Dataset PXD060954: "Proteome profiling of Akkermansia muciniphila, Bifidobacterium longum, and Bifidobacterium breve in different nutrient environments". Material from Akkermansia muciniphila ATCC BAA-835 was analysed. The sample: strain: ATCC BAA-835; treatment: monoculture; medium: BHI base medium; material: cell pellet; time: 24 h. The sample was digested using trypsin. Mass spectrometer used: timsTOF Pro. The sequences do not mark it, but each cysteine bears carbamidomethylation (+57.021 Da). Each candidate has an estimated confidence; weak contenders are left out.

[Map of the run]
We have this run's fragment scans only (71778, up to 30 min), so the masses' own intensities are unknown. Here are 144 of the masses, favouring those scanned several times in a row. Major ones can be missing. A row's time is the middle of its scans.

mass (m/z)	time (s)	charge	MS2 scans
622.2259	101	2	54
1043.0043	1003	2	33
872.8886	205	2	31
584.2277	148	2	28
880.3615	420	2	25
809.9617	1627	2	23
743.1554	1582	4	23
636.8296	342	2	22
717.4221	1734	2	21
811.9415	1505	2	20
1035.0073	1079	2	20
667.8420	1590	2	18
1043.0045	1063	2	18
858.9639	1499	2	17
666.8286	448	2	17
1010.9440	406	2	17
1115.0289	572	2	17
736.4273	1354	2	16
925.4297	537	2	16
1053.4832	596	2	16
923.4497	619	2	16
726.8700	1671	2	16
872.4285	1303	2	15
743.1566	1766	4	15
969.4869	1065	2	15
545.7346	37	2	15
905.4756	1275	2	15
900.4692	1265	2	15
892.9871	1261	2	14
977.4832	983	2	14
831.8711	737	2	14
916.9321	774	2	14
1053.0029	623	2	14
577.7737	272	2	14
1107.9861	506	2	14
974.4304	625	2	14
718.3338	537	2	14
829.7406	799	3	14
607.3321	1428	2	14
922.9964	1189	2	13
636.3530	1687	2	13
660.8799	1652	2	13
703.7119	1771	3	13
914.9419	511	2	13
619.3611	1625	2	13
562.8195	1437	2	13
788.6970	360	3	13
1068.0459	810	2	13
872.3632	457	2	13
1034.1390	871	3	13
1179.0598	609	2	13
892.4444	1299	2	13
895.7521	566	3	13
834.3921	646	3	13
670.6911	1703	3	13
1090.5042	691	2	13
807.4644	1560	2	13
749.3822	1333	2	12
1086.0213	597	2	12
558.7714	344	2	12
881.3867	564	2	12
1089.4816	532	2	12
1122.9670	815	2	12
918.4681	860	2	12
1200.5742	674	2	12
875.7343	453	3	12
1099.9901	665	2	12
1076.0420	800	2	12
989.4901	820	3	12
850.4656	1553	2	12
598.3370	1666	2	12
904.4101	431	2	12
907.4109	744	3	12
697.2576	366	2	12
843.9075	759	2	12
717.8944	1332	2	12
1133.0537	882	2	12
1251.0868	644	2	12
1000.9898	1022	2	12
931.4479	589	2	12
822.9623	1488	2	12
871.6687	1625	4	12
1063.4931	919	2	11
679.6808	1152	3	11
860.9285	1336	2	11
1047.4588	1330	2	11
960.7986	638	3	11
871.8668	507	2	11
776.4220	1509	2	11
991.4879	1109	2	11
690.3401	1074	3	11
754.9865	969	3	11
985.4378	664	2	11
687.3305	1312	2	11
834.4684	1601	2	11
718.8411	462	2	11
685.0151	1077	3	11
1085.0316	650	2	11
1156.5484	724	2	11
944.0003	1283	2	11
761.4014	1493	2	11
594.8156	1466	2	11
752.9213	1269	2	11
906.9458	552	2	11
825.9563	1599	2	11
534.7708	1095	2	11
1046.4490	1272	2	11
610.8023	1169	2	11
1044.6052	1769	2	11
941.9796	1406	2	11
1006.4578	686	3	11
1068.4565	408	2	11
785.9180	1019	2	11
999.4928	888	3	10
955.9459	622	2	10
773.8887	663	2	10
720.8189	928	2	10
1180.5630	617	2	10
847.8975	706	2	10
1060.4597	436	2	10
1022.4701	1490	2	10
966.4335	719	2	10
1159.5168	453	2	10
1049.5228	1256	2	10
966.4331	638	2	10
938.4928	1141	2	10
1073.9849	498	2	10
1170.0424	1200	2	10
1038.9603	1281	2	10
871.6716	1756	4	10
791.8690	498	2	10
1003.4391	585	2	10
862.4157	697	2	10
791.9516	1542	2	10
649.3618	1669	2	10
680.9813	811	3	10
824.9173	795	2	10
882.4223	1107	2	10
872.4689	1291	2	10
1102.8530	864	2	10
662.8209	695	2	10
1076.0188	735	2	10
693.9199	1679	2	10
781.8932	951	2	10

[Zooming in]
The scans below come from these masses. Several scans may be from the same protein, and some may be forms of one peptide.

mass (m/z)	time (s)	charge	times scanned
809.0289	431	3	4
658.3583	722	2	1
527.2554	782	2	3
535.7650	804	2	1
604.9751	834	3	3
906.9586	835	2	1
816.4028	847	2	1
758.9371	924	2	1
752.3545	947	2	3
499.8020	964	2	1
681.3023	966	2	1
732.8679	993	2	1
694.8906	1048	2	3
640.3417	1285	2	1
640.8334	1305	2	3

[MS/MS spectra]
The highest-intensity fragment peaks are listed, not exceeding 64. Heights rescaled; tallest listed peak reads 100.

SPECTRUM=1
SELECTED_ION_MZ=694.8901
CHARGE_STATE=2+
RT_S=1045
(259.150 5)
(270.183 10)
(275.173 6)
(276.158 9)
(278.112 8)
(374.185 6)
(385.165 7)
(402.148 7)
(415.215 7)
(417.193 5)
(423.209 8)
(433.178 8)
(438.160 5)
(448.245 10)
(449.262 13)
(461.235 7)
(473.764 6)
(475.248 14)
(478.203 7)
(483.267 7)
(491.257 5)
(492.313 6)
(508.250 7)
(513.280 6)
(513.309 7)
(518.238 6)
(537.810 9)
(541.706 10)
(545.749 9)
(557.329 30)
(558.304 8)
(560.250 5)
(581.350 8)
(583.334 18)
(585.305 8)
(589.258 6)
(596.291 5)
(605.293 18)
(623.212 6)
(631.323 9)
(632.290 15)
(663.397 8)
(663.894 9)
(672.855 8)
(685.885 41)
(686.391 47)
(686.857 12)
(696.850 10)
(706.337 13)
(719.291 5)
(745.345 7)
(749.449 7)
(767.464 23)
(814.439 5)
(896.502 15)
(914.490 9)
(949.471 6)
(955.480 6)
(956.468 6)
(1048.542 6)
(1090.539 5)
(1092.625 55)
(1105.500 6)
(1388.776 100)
Putative IDs:
  QPAPVEPLPALEK: 0.90
Fragment ions: y2 at 276.158, y5 at 557.329, y7 at 767.464, y8 at 896.502, y10 at 1092.625, y7-H2O at 749.449, y10-H2O²⁺ at 537.810, b6-NH3 at 605.293, b8-H2O at 814.439, parent-H2O²⁺ at 685.885, parent at 1388.776, internal PLPAL at 492.313, parent-H2O²⁺+i at 686.391

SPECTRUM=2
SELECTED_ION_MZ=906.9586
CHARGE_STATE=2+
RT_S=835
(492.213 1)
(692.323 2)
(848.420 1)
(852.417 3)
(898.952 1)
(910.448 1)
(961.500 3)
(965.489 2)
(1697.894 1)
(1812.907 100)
Putative IDs:
  DKDGYLGVIPHGSTEPK: 0.90
Fragment ions: y8 at 852.417, y9 at 965.489, y16 at 1697.894, b6 at 692.323, b8 at 848.420, b9 at 961.500, parent at 1812.907

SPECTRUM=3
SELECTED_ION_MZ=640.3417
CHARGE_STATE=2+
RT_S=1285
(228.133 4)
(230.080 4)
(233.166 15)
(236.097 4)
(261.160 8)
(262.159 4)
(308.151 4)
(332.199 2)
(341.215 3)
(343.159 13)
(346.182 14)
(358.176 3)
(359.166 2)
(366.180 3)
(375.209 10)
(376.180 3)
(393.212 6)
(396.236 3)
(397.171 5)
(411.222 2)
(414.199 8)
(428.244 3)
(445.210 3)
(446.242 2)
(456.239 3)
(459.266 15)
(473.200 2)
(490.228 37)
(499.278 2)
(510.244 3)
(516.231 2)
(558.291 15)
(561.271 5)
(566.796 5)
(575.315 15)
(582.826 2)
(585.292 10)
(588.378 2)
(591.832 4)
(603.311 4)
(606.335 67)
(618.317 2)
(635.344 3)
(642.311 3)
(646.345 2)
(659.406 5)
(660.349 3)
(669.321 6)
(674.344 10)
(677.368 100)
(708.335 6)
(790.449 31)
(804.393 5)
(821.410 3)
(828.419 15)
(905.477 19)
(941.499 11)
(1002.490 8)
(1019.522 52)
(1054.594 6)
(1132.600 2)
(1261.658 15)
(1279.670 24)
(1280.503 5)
Putative IDs:
  FLNDLAFINGR: 0.99
Fragment ions: y3 at 346.182, y4 at 459.266, y5 at 606.335, y6 at 677.368, y7 at 790.449, y8 at 905.477, y9 at 1019.522, y10 at 1132.600, b2 at 261.160, b4 at 490.228, b5 at 603.311, b6 at 674.344, b7 at 821.410, y6-NH3 at 660.349, y9-NH3 at 1002.490, y10-NH3²⁺ at 558.291, b3-NH3 at 358.176, b4-NH3 at 473.200, b5-H2O at 585.292, b7-NH3 at 804.393, a2 at 233.166, a5 at 575.315, parent at 1279.670, internal LN at 228.133, internal LND at 343.159, internal NDLA at 414.199

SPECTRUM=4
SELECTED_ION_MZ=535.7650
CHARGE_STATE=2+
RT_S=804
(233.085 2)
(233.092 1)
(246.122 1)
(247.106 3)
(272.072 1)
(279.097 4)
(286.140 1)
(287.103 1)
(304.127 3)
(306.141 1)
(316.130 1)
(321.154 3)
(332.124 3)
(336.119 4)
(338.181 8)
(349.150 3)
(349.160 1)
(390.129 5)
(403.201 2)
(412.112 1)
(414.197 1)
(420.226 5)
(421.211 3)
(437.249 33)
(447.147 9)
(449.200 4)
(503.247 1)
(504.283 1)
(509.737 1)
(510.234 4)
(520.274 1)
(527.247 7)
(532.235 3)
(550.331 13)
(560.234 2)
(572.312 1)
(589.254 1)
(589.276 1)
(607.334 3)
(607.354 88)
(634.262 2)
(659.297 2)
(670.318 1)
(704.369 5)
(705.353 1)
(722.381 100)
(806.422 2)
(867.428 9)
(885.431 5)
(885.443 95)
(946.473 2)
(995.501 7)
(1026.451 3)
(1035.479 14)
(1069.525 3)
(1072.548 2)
Putative IDs:
  GQYDGLVYR: 0.99
Fragment ions: y2 at 338.181, y3 at 437.249, y4 at 550.331, y5 at 607.354, y6 at 722.381, y7 at 885.443, b3 at 349.150, y3-NH3 at 420.226, y6-H2O at 704.369, y6-NH3 at 705.353, y7-H2O at 867.428, y8-H2O at 995.501, b3-NH3 at 332.124, b4-NH3 at 447.147, a3 at 321.154, parent-NH3²⁺ at 527.247, internal YD at 279.097, internal DGL at 286.140, internal YDG at 336.119, internal YDGL at 449.200

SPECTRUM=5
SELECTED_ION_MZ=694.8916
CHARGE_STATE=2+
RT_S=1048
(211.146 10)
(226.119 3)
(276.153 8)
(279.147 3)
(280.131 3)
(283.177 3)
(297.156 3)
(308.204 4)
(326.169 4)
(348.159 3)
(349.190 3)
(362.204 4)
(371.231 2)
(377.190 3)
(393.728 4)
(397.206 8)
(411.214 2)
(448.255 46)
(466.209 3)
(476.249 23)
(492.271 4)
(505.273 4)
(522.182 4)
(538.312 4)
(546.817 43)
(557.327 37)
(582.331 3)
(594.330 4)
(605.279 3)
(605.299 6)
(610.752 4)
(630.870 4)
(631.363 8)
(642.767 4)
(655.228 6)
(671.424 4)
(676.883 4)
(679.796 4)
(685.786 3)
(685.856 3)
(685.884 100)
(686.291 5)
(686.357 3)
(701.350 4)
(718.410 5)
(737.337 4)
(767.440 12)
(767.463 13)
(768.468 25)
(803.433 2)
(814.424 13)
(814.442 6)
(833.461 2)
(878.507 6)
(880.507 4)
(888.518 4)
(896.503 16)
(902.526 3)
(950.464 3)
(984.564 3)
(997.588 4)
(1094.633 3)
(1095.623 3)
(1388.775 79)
Same precursor as scan 1 and at about the same time. Shared peaks include scan 1's y2, y5, y7 and y8.
Putative IDs:
  QPAPVEPLPALEK: 0.99
Fragment ions: y2 at 276.153, y5 at 557.327, y7 at 767.463, y8 at 896.503, y10²⁺ at 546.817, y11²⁺ at 582.331, y12²⁺ at 630.870, b2 at 226.119, b3 at 297.156, y3-H2O at 371.231, y8-H2O at 878.507, y10-NH3²⁺ at 538.312, b3-H2O at 279.147, b3-NH3 at 280.131, b5-NH3 at 476.249, b6-NH3 at 605.299, b7-H2O at 701.350, b8-H2O at 814.442, b11-H2O at 1095.623, parent-H2O²⁺ at 685.884, parent at 1388.775, internal PVE at 326.169, internal APVE at 397.206

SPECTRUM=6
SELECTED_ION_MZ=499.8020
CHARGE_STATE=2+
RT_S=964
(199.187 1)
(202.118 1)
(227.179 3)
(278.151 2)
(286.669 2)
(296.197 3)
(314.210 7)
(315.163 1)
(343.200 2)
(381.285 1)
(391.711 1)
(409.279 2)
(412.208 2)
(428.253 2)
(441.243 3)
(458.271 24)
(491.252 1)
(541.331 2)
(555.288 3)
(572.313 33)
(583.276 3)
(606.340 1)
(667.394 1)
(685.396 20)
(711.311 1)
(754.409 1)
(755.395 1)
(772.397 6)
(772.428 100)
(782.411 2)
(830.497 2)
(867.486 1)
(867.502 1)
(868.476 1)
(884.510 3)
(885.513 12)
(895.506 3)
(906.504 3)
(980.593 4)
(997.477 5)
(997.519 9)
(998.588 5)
Putative IDs:
  LLSINPVSR: 0.99
Fragment ions: y4 at 458.271, y5 at 572.313, y6 at 685.396, y6²⁺ at 343.200, y7 at 772.428, y8 at 885.513, b3 at 314.210, b5 at 541.331, y4-NH3 at 441.243, y5-NH3 at 555.288, y5-NH3²⁺ at 278.151, y6-H2O at 667.394, y7-H2O at 754.409, y7-NH3 at 755.395, y8-H2O at 867.502, y8-NH3 at 868.476, b3-H2O at 296.197, b4-H2O at 409.279, internal SIN at 315.163

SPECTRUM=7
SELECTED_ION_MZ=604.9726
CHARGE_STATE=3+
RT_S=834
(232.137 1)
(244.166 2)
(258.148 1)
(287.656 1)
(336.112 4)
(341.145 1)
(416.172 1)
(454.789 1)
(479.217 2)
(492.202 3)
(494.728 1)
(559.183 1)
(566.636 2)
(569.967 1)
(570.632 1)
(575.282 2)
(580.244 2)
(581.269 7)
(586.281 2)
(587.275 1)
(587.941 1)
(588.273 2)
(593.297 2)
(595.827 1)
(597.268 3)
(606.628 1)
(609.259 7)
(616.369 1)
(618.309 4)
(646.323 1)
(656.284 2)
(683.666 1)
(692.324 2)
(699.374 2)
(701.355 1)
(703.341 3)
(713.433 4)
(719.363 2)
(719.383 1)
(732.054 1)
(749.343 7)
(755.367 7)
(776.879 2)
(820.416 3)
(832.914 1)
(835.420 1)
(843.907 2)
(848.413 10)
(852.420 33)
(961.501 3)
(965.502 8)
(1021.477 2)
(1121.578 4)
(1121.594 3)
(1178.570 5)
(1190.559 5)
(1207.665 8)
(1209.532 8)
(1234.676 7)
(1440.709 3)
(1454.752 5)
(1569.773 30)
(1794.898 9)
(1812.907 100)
Same neutral mass as scan 2, at another charge and at about the same time. Shared peaks include scan 2's b6, b8, b9, y8 and y9.
Putative IDs:
  DKDGYLGVIPHGSTEPK: 0.99
Fragment ions: y2 at 244.166, y6 at 618.309, y7 at 755.367, y8 at 852.420, y9 at 965.502, y11 at 1121.594, y12 at 1234.676, y13²⁺ at 699.374, y14 at 1454.752, y16³⁺ at 566.636, b6 at 692.324, b7 at 749.343, b8 at 848.413, b9 at 961.501, b14 at 1440.709, b3-H2O at 341.145, a8 at 820.416, parent at 1812.907, internal PHGSTE at 609.259

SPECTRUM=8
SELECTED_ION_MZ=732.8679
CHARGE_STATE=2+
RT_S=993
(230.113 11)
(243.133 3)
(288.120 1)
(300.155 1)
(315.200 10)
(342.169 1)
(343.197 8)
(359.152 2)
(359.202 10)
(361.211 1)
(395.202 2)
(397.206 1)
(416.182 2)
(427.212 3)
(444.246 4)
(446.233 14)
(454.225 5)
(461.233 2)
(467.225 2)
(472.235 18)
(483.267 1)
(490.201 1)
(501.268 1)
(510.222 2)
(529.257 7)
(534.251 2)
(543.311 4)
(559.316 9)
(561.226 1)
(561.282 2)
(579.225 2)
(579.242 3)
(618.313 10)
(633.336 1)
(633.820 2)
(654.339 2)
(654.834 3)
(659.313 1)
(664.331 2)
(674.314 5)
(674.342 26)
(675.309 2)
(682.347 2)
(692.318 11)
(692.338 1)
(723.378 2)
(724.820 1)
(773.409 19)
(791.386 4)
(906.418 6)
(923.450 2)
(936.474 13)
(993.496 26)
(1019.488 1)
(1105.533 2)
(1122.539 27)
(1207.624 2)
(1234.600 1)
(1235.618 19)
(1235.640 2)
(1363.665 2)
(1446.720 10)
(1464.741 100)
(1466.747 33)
Putative IDs:
  TGAIEGYVDLSPSR: 0.99
Fragment ions: y3 at 359.202, y4 at 446.233, y5 at 559.316, y6 at 674.342, y7 at 773.409, y8 at 936.474, y9 at 993.496, y10 at 1122.539, y11 at 1235.618, y11²⁺ at 618.313, y13 at 1363.665, y13²⁺ at 682.347, b3 at 230.113, b4 at 343.197, b5 at 472.235, b6 at 529.257, b7 at 692.318, b8 at 791.386, b9 at 906.418, b10 at 1019.488, y3-NH3 at 342.169, b5-H2O at 454.225, b7-H2O at 674.314, a4 at 315.200, internal IE at 243.133, internal IEG at 300.155

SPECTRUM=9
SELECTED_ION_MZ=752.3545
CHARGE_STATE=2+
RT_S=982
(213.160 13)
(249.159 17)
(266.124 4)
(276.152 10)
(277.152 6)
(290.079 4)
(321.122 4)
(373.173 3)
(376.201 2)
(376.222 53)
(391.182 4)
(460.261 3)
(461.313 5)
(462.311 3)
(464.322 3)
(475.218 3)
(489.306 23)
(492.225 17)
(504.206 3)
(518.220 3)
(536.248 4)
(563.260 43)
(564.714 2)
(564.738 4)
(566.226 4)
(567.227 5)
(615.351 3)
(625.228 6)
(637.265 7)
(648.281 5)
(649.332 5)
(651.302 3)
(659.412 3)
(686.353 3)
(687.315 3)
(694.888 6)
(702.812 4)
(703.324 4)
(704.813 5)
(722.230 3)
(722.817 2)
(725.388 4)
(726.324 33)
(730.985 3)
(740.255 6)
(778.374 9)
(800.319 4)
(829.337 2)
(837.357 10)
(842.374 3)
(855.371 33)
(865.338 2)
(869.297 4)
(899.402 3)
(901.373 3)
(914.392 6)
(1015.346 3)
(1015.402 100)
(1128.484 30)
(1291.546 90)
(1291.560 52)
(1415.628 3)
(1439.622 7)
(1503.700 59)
Putative IDs:
  VIYLCEYATDEK: 0.99
Fragment ions: y2 at 276.152, y3 at 391.182, y4 at 492.225, y5 at 563.260, y6 at 726.324, y7 at 855.371, y8 at 1015.402, y9 at 1128.484, y9²⁺ at 564.738, y10 at 1291.546, y11²⁺ at 702.812, b2 at 213.160, b3 at 376.222, b4 at 489.306, b5 at 649.332, b6 at 778.374, y3-H2O at 373.173, y7-H2O at 837.357, y10-H2O²⁺ at 637.265, parent at 1503.700, internal IY-CO at 249.159, internal IY at 277.152, internal CE at 290.079, internal YLCE at 566.226

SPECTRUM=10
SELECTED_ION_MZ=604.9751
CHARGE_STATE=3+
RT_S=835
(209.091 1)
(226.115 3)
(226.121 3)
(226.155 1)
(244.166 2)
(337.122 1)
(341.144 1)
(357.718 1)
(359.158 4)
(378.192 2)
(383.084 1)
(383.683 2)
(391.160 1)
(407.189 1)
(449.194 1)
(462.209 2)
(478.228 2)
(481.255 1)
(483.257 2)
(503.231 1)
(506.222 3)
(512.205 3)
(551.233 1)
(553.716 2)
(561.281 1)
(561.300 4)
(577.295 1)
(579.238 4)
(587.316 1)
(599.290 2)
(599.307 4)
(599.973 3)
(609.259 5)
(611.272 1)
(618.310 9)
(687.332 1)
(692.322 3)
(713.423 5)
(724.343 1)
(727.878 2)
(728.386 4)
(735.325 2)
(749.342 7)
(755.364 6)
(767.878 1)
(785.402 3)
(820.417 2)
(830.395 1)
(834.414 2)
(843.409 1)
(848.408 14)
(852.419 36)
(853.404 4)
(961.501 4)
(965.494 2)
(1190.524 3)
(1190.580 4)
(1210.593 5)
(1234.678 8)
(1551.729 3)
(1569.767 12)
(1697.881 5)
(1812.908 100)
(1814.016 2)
Same neutral mass as scan 2, at another charge and at about the same time. Recurring here: scan 2's b6, b8, b9, y8, y9 and y16.
Putative IDs:
  DKDGYLGVIPHGSTEPK: 0.99
Fragment ions: y2 at 244.166, y5 at 561.281, y6 at 618.310, y7 at 755.364, y7²⁺ at 378.192, y8 at 852.419, y9 at 965.494, y9²⁺ at 483.257, y11²⁺ at 561.300, y12 at 1234.678, y14²⁺ at 727.878, y15²⁺ at 785.402, y16 at 1697.881, b3 at 359.158, b5 at 579.238, b6 at 692.322, b7 at 749.342, b8 at 848.408, b9 at 961.501, b9²⁺ at 481.255, b15 at 1569.767, y2-H2O at 226.155, y8-H2O at 834.414, b2-H2O at 226.121, b3-H2O at 341.144, b8-H2O at 830.395, b15-H2O at 1551.729, a8 at 820.417, parent-NH3³⁺ at 599.307, parent at 1812.908, internal PHGSTE at 609.259

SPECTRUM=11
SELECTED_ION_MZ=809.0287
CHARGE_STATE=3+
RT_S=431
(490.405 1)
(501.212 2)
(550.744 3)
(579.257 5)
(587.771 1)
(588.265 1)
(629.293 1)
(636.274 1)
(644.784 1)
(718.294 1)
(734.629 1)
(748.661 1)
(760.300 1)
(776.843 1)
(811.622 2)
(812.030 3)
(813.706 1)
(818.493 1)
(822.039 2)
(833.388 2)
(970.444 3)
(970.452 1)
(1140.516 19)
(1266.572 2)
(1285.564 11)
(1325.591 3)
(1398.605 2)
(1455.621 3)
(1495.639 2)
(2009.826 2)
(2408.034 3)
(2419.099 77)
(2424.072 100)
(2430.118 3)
Putative IDs: unassigned

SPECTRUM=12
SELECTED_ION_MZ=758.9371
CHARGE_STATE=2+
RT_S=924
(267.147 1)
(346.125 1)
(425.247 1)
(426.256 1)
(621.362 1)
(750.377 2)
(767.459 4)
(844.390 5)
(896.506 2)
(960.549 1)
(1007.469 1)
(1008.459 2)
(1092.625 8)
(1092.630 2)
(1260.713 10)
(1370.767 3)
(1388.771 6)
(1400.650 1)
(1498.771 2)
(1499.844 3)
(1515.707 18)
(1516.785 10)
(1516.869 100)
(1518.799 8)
Against scan 5, the neutral mass is about 128.09 Da heavier. The peaks in common include scan 5's y7 and y8. Shifted by that mass: scan 5's b3 to 425.247 (b4 here).
Putative IDs:
  KQPAPVEPLPALEK: 0.99
Fragment ions: y7 at 767.459, y8 at 896.506, y10 at 1092.630, y12 at 1260.713, y13 at 1388.771, b4 at 425.247, b6 at 621.362, b9 at 960.549, b13 at 1370.767, parent at 1516.869

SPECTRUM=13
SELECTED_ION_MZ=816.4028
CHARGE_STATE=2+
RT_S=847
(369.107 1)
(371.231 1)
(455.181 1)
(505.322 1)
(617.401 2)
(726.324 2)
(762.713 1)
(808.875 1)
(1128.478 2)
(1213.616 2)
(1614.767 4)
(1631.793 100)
Compared with scan 9, this peptide measures about 128.10 Da heavier. Recurring here: scan 9's y6 and y9. Moved by the same mass: scan 9's b4 to 617.401 (b5 here).
Putative IDs:
  KVIYLCEYATDEK: 0.90
Fragment ions: y6 at 726.324, y9 at 1128.478, b5 at 617.401, parent at 1631.793

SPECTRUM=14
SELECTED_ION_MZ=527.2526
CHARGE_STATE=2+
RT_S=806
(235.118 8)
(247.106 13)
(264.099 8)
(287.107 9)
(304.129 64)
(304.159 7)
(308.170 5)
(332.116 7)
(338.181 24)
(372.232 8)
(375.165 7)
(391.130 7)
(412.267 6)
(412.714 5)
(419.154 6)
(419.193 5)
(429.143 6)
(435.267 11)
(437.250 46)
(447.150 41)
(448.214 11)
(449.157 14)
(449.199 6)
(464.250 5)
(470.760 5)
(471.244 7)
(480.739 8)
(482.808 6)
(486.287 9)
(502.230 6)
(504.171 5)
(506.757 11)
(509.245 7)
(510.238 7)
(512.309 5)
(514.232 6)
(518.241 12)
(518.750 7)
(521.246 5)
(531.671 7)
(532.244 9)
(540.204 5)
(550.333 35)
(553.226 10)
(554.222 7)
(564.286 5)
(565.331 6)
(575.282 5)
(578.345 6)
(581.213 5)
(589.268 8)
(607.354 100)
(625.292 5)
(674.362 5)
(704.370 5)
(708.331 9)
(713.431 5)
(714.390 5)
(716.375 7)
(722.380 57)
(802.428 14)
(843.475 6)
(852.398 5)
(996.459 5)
Against scan 4, this peptide measures about 17.02 Da lighter. Recurring here: that scan's y2, y3, y4, y5 and y6.
Putative IDs:
  GQ(-17.03)YDGLVYR: 0.70
Fragment ions: y2 at 338.181, y3 at 437.250, y4 at 550.333, y5 at 607.354, y6 at 722.380, b4 at 447.150, b5 at 504.171, y6-H2O at 704.370, b4-H2O at 429.143, a3 at 304.129, a4 at 419.154, internal YDGL at 449.199

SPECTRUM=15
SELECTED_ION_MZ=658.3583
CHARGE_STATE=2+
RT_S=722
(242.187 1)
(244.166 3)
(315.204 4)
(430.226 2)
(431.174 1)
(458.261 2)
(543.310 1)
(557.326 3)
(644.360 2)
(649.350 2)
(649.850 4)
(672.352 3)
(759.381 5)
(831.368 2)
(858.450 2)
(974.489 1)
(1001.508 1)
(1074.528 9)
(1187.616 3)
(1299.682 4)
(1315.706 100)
Putative IDs:
  KITDVDTLDAPK: 0.99
Fragment ions: y2 at 244.166, y3 at 315.204, y4 at 430.226, y5 at 543.310, y6 at 644.360, y7 at 759.381, y8 at 858.450, y10 at 1074.528, y11 at 1187.616, b2 at 242.187, b4 at 458.261, b5 at 557.326, b6 at 672.352, b9 at 1001.508, parent-H2O²⁺ at 649.350, parent-NH3²⁺ at 649.850, parent at 1315.706, internal TDVD at 431.174

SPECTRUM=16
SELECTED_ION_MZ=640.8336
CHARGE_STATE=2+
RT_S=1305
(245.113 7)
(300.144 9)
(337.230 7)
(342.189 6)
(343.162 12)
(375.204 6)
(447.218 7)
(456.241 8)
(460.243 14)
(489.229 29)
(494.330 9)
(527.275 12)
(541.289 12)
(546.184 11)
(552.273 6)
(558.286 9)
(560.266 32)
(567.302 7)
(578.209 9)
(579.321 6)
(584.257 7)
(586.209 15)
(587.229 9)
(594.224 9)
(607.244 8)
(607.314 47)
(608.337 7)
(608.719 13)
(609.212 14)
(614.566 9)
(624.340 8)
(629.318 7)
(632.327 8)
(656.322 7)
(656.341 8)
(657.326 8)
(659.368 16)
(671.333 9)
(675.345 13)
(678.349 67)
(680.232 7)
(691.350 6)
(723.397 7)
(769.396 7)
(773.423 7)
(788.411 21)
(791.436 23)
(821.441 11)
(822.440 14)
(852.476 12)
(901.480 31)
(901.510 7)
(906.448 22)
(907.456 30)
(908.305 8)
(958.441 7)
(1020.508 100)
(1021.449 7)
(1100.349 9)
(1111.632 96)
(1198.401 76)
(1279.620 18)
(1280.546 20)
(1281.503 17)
Relative to scan 3, this peptide measures about 0.98 Da heavier. Moved by the same mass: scan 3's y4 to 460.243, y5 to 607.314, y6 to 678.349, y7 to 791.436, y8 to 906.448.
Putative IDs:
  FLNDLAFIN(+0.98)GR: 0.85
Fragment ions: y4 at 460.243, y5 at 607.314, y6 at 678.349, y7 at 791.436, y8 at 906.448, y9 at 1020.508, y10²⁺ at 567.302, b3 at 375.204, y10-H2O²⁺ at 558.286, b6-H2O at 656.341, b6-NH3 at 657.326, parent-NH3²⁺ at 632.327, internal LND at 343.162, internal DLAF at 447.218, internal LNDL at 456.241

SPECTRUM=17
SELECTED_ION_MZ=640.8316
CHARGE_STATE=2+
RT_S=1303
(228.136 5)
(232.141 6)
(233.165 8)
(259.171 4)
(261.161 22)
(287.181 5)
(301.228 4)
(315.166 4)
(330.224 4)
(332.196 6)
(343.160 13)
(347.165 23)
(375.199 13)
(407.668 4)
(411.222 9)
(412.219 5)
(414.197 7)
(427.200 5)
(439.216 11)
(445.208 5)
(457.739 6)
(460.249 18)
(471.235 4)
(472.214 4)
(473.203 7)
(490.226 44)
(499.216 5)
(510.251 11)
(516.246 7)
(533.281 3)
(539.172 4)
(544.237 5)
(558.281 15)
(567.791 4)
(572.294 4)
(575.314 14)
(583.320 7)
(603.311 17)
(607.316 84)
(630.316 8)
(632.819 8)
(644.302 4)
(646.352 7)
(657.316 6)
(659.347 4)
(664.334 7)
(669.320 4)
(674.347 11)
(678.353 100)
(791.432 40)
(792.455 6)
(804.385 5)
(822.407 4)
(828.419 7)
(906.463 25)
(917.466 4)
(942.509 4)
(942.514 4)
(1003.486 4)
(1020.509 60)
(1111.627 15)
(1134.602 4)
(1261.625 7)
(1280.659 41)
The same precursor as scan 16 and at about the same time. The peaks in common include scan 16's b3, y4, y5, y6, y7, y8 and y9.
Putative IDs:
  FLNDLAFIN(+0.98)GR: 0.99
Fragment ions: y2 at 232.141, y3 at 347.165, y4 at 460.249, y5 at 607.316, y6 at 678.353, y7 at 791.432, y8 at 906.463, y9 at 1020.509, b2 at 261.161, b3 at 375.199, b4 at 490.226, b5 at 603.311, b6 at 674.347, y9-NH3 at 1003.486, b4-H2O at 472.214, b4-NH3 at 473.203, b6-NH3 at 657.316, b7-NH3 at 804.385, b8-NH3 at 917.466, a2 at 233.165, a5 at 575.314, a6 at 646.352, parent at 1280.659, internal LAF at 332.196, internal LND at 343.160, internal NDLA at 414.197

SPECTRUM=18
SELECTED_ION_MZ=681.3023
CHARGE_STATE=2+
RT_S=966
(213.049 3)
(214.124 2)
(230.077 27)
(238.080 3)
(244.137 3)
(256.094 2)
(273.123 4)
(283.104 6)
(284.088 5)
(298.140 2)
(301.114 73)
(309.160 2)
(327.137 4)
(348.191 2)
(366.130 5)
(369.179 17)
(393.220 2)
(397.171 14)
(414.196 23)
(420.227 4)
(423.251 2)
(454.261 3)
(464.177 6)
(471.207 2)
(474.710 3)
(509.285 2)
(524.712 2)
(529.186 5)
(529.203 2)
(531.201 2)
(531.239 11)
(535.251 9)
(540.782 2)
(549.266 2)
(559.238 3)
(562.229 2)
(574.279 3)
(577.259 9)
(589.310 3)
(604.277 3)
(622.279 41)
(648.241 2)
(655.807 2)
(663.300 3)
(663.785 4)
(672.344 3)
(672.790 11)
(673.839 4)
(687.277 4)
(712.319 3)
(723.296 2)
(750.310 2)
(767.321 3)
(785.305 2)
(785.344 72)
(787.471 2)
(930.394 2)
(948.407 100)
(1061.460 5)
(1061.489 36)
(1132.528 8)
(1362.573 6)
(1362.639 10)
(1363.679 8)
Putative IDs:
  DNALYYSDWSK: 0.99
Fragment ions: y3 at 420.227, y4 at 535.251, y5 at 622.279, y6 at 785.344, y7 at 948.407, y7²⁺ at 474.710, y8 at 1061.489, y9 at 1132.528, b2 at 230.077, b3 at 301.114, b4 at 414.196, b5 at 577.259, y5-H2O at 604.277, y7-H2O at 930.394, b2-NH3 at 213.049, b3-H2O at 283.104, b3-NH3 at 284.088, b4-NH3 at 397.171, b6-NH3 at 723.296, a3 at 273.123, a5 at 549.266, parent-NH3²⁺ at 672.790, internal ALY at 348.191, internal YSD at 366.130

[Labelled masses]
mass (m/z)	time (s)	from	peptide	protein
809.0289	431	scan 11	unassigned	-
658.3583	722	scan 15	KITDVDTLDAPK	Putative ATP/GTP-binding protein (B2ULC2)
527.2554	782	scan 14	GQ(-17.03)YDGLVYR (uncertain)	Putative ATP/GTP-binding protein (B2ULC2), if the peptide is right
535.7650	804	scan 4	GQYDGLVYR	Putative ATP/GTP-binding protein (B2ULC2)
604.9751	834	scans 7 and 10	DKDGYLGVIPHGSTEPK	Putative ATP/GTP-binding protein (B2ULC2)
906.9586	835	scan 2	DKDGYLGVIPHGSTEPK	Putative ATP/GTP-binding protein (B2ULC2)
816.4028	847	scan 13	KVIYLCEYATDEK	Putative ATP/GTP-binding protein (B2ULC2)
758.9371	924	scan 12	KQPAPVEPLPALEK	Putative ATP/GTP-binding protein (B2ULC2)
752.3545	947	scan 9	VIYLCEYATDEK	Putative ATP/GTP-binding protein (B2ULC2)
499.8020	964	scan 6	LLSINPVSR	Putative ATP/GTP-binding protein (B2ULC2)
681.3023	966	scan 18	DNALYYSDWSK	Putative ATP/GTP-binding protein (B2ULC2)
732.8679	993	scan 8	TGAIEGYVDLSPSR	Putative ATP/GTP-binding protein (B2ULC2)
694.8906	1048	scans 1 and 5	QPAPVEPLPALEK	Putative ATP/GTP-binding protein (B2ULC2)
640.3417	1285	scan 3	FLNDLAFINGR	Putative ATP/GTP-binding protein (B2ULC2)
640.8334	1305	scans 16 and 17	FLNDLAFIN(+0.98)GR	Putative ATP/GTP-binding protein (B2ULC2)

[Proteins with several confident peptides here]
- Scans 1, 2, 3, 4, 5, 6, 7, 8, 9, 10, 12, 13, 15, 16, 17 and 18: 11 peptides of Putative ATP/GTP-binding protein (Amuc_0066, B2ULC2). These scans cover residues 22-35, 70-98, 122-135, 138-148, 191-203, 210-218 and 228-247 of its 304 residues. Scan 14 may belong here too.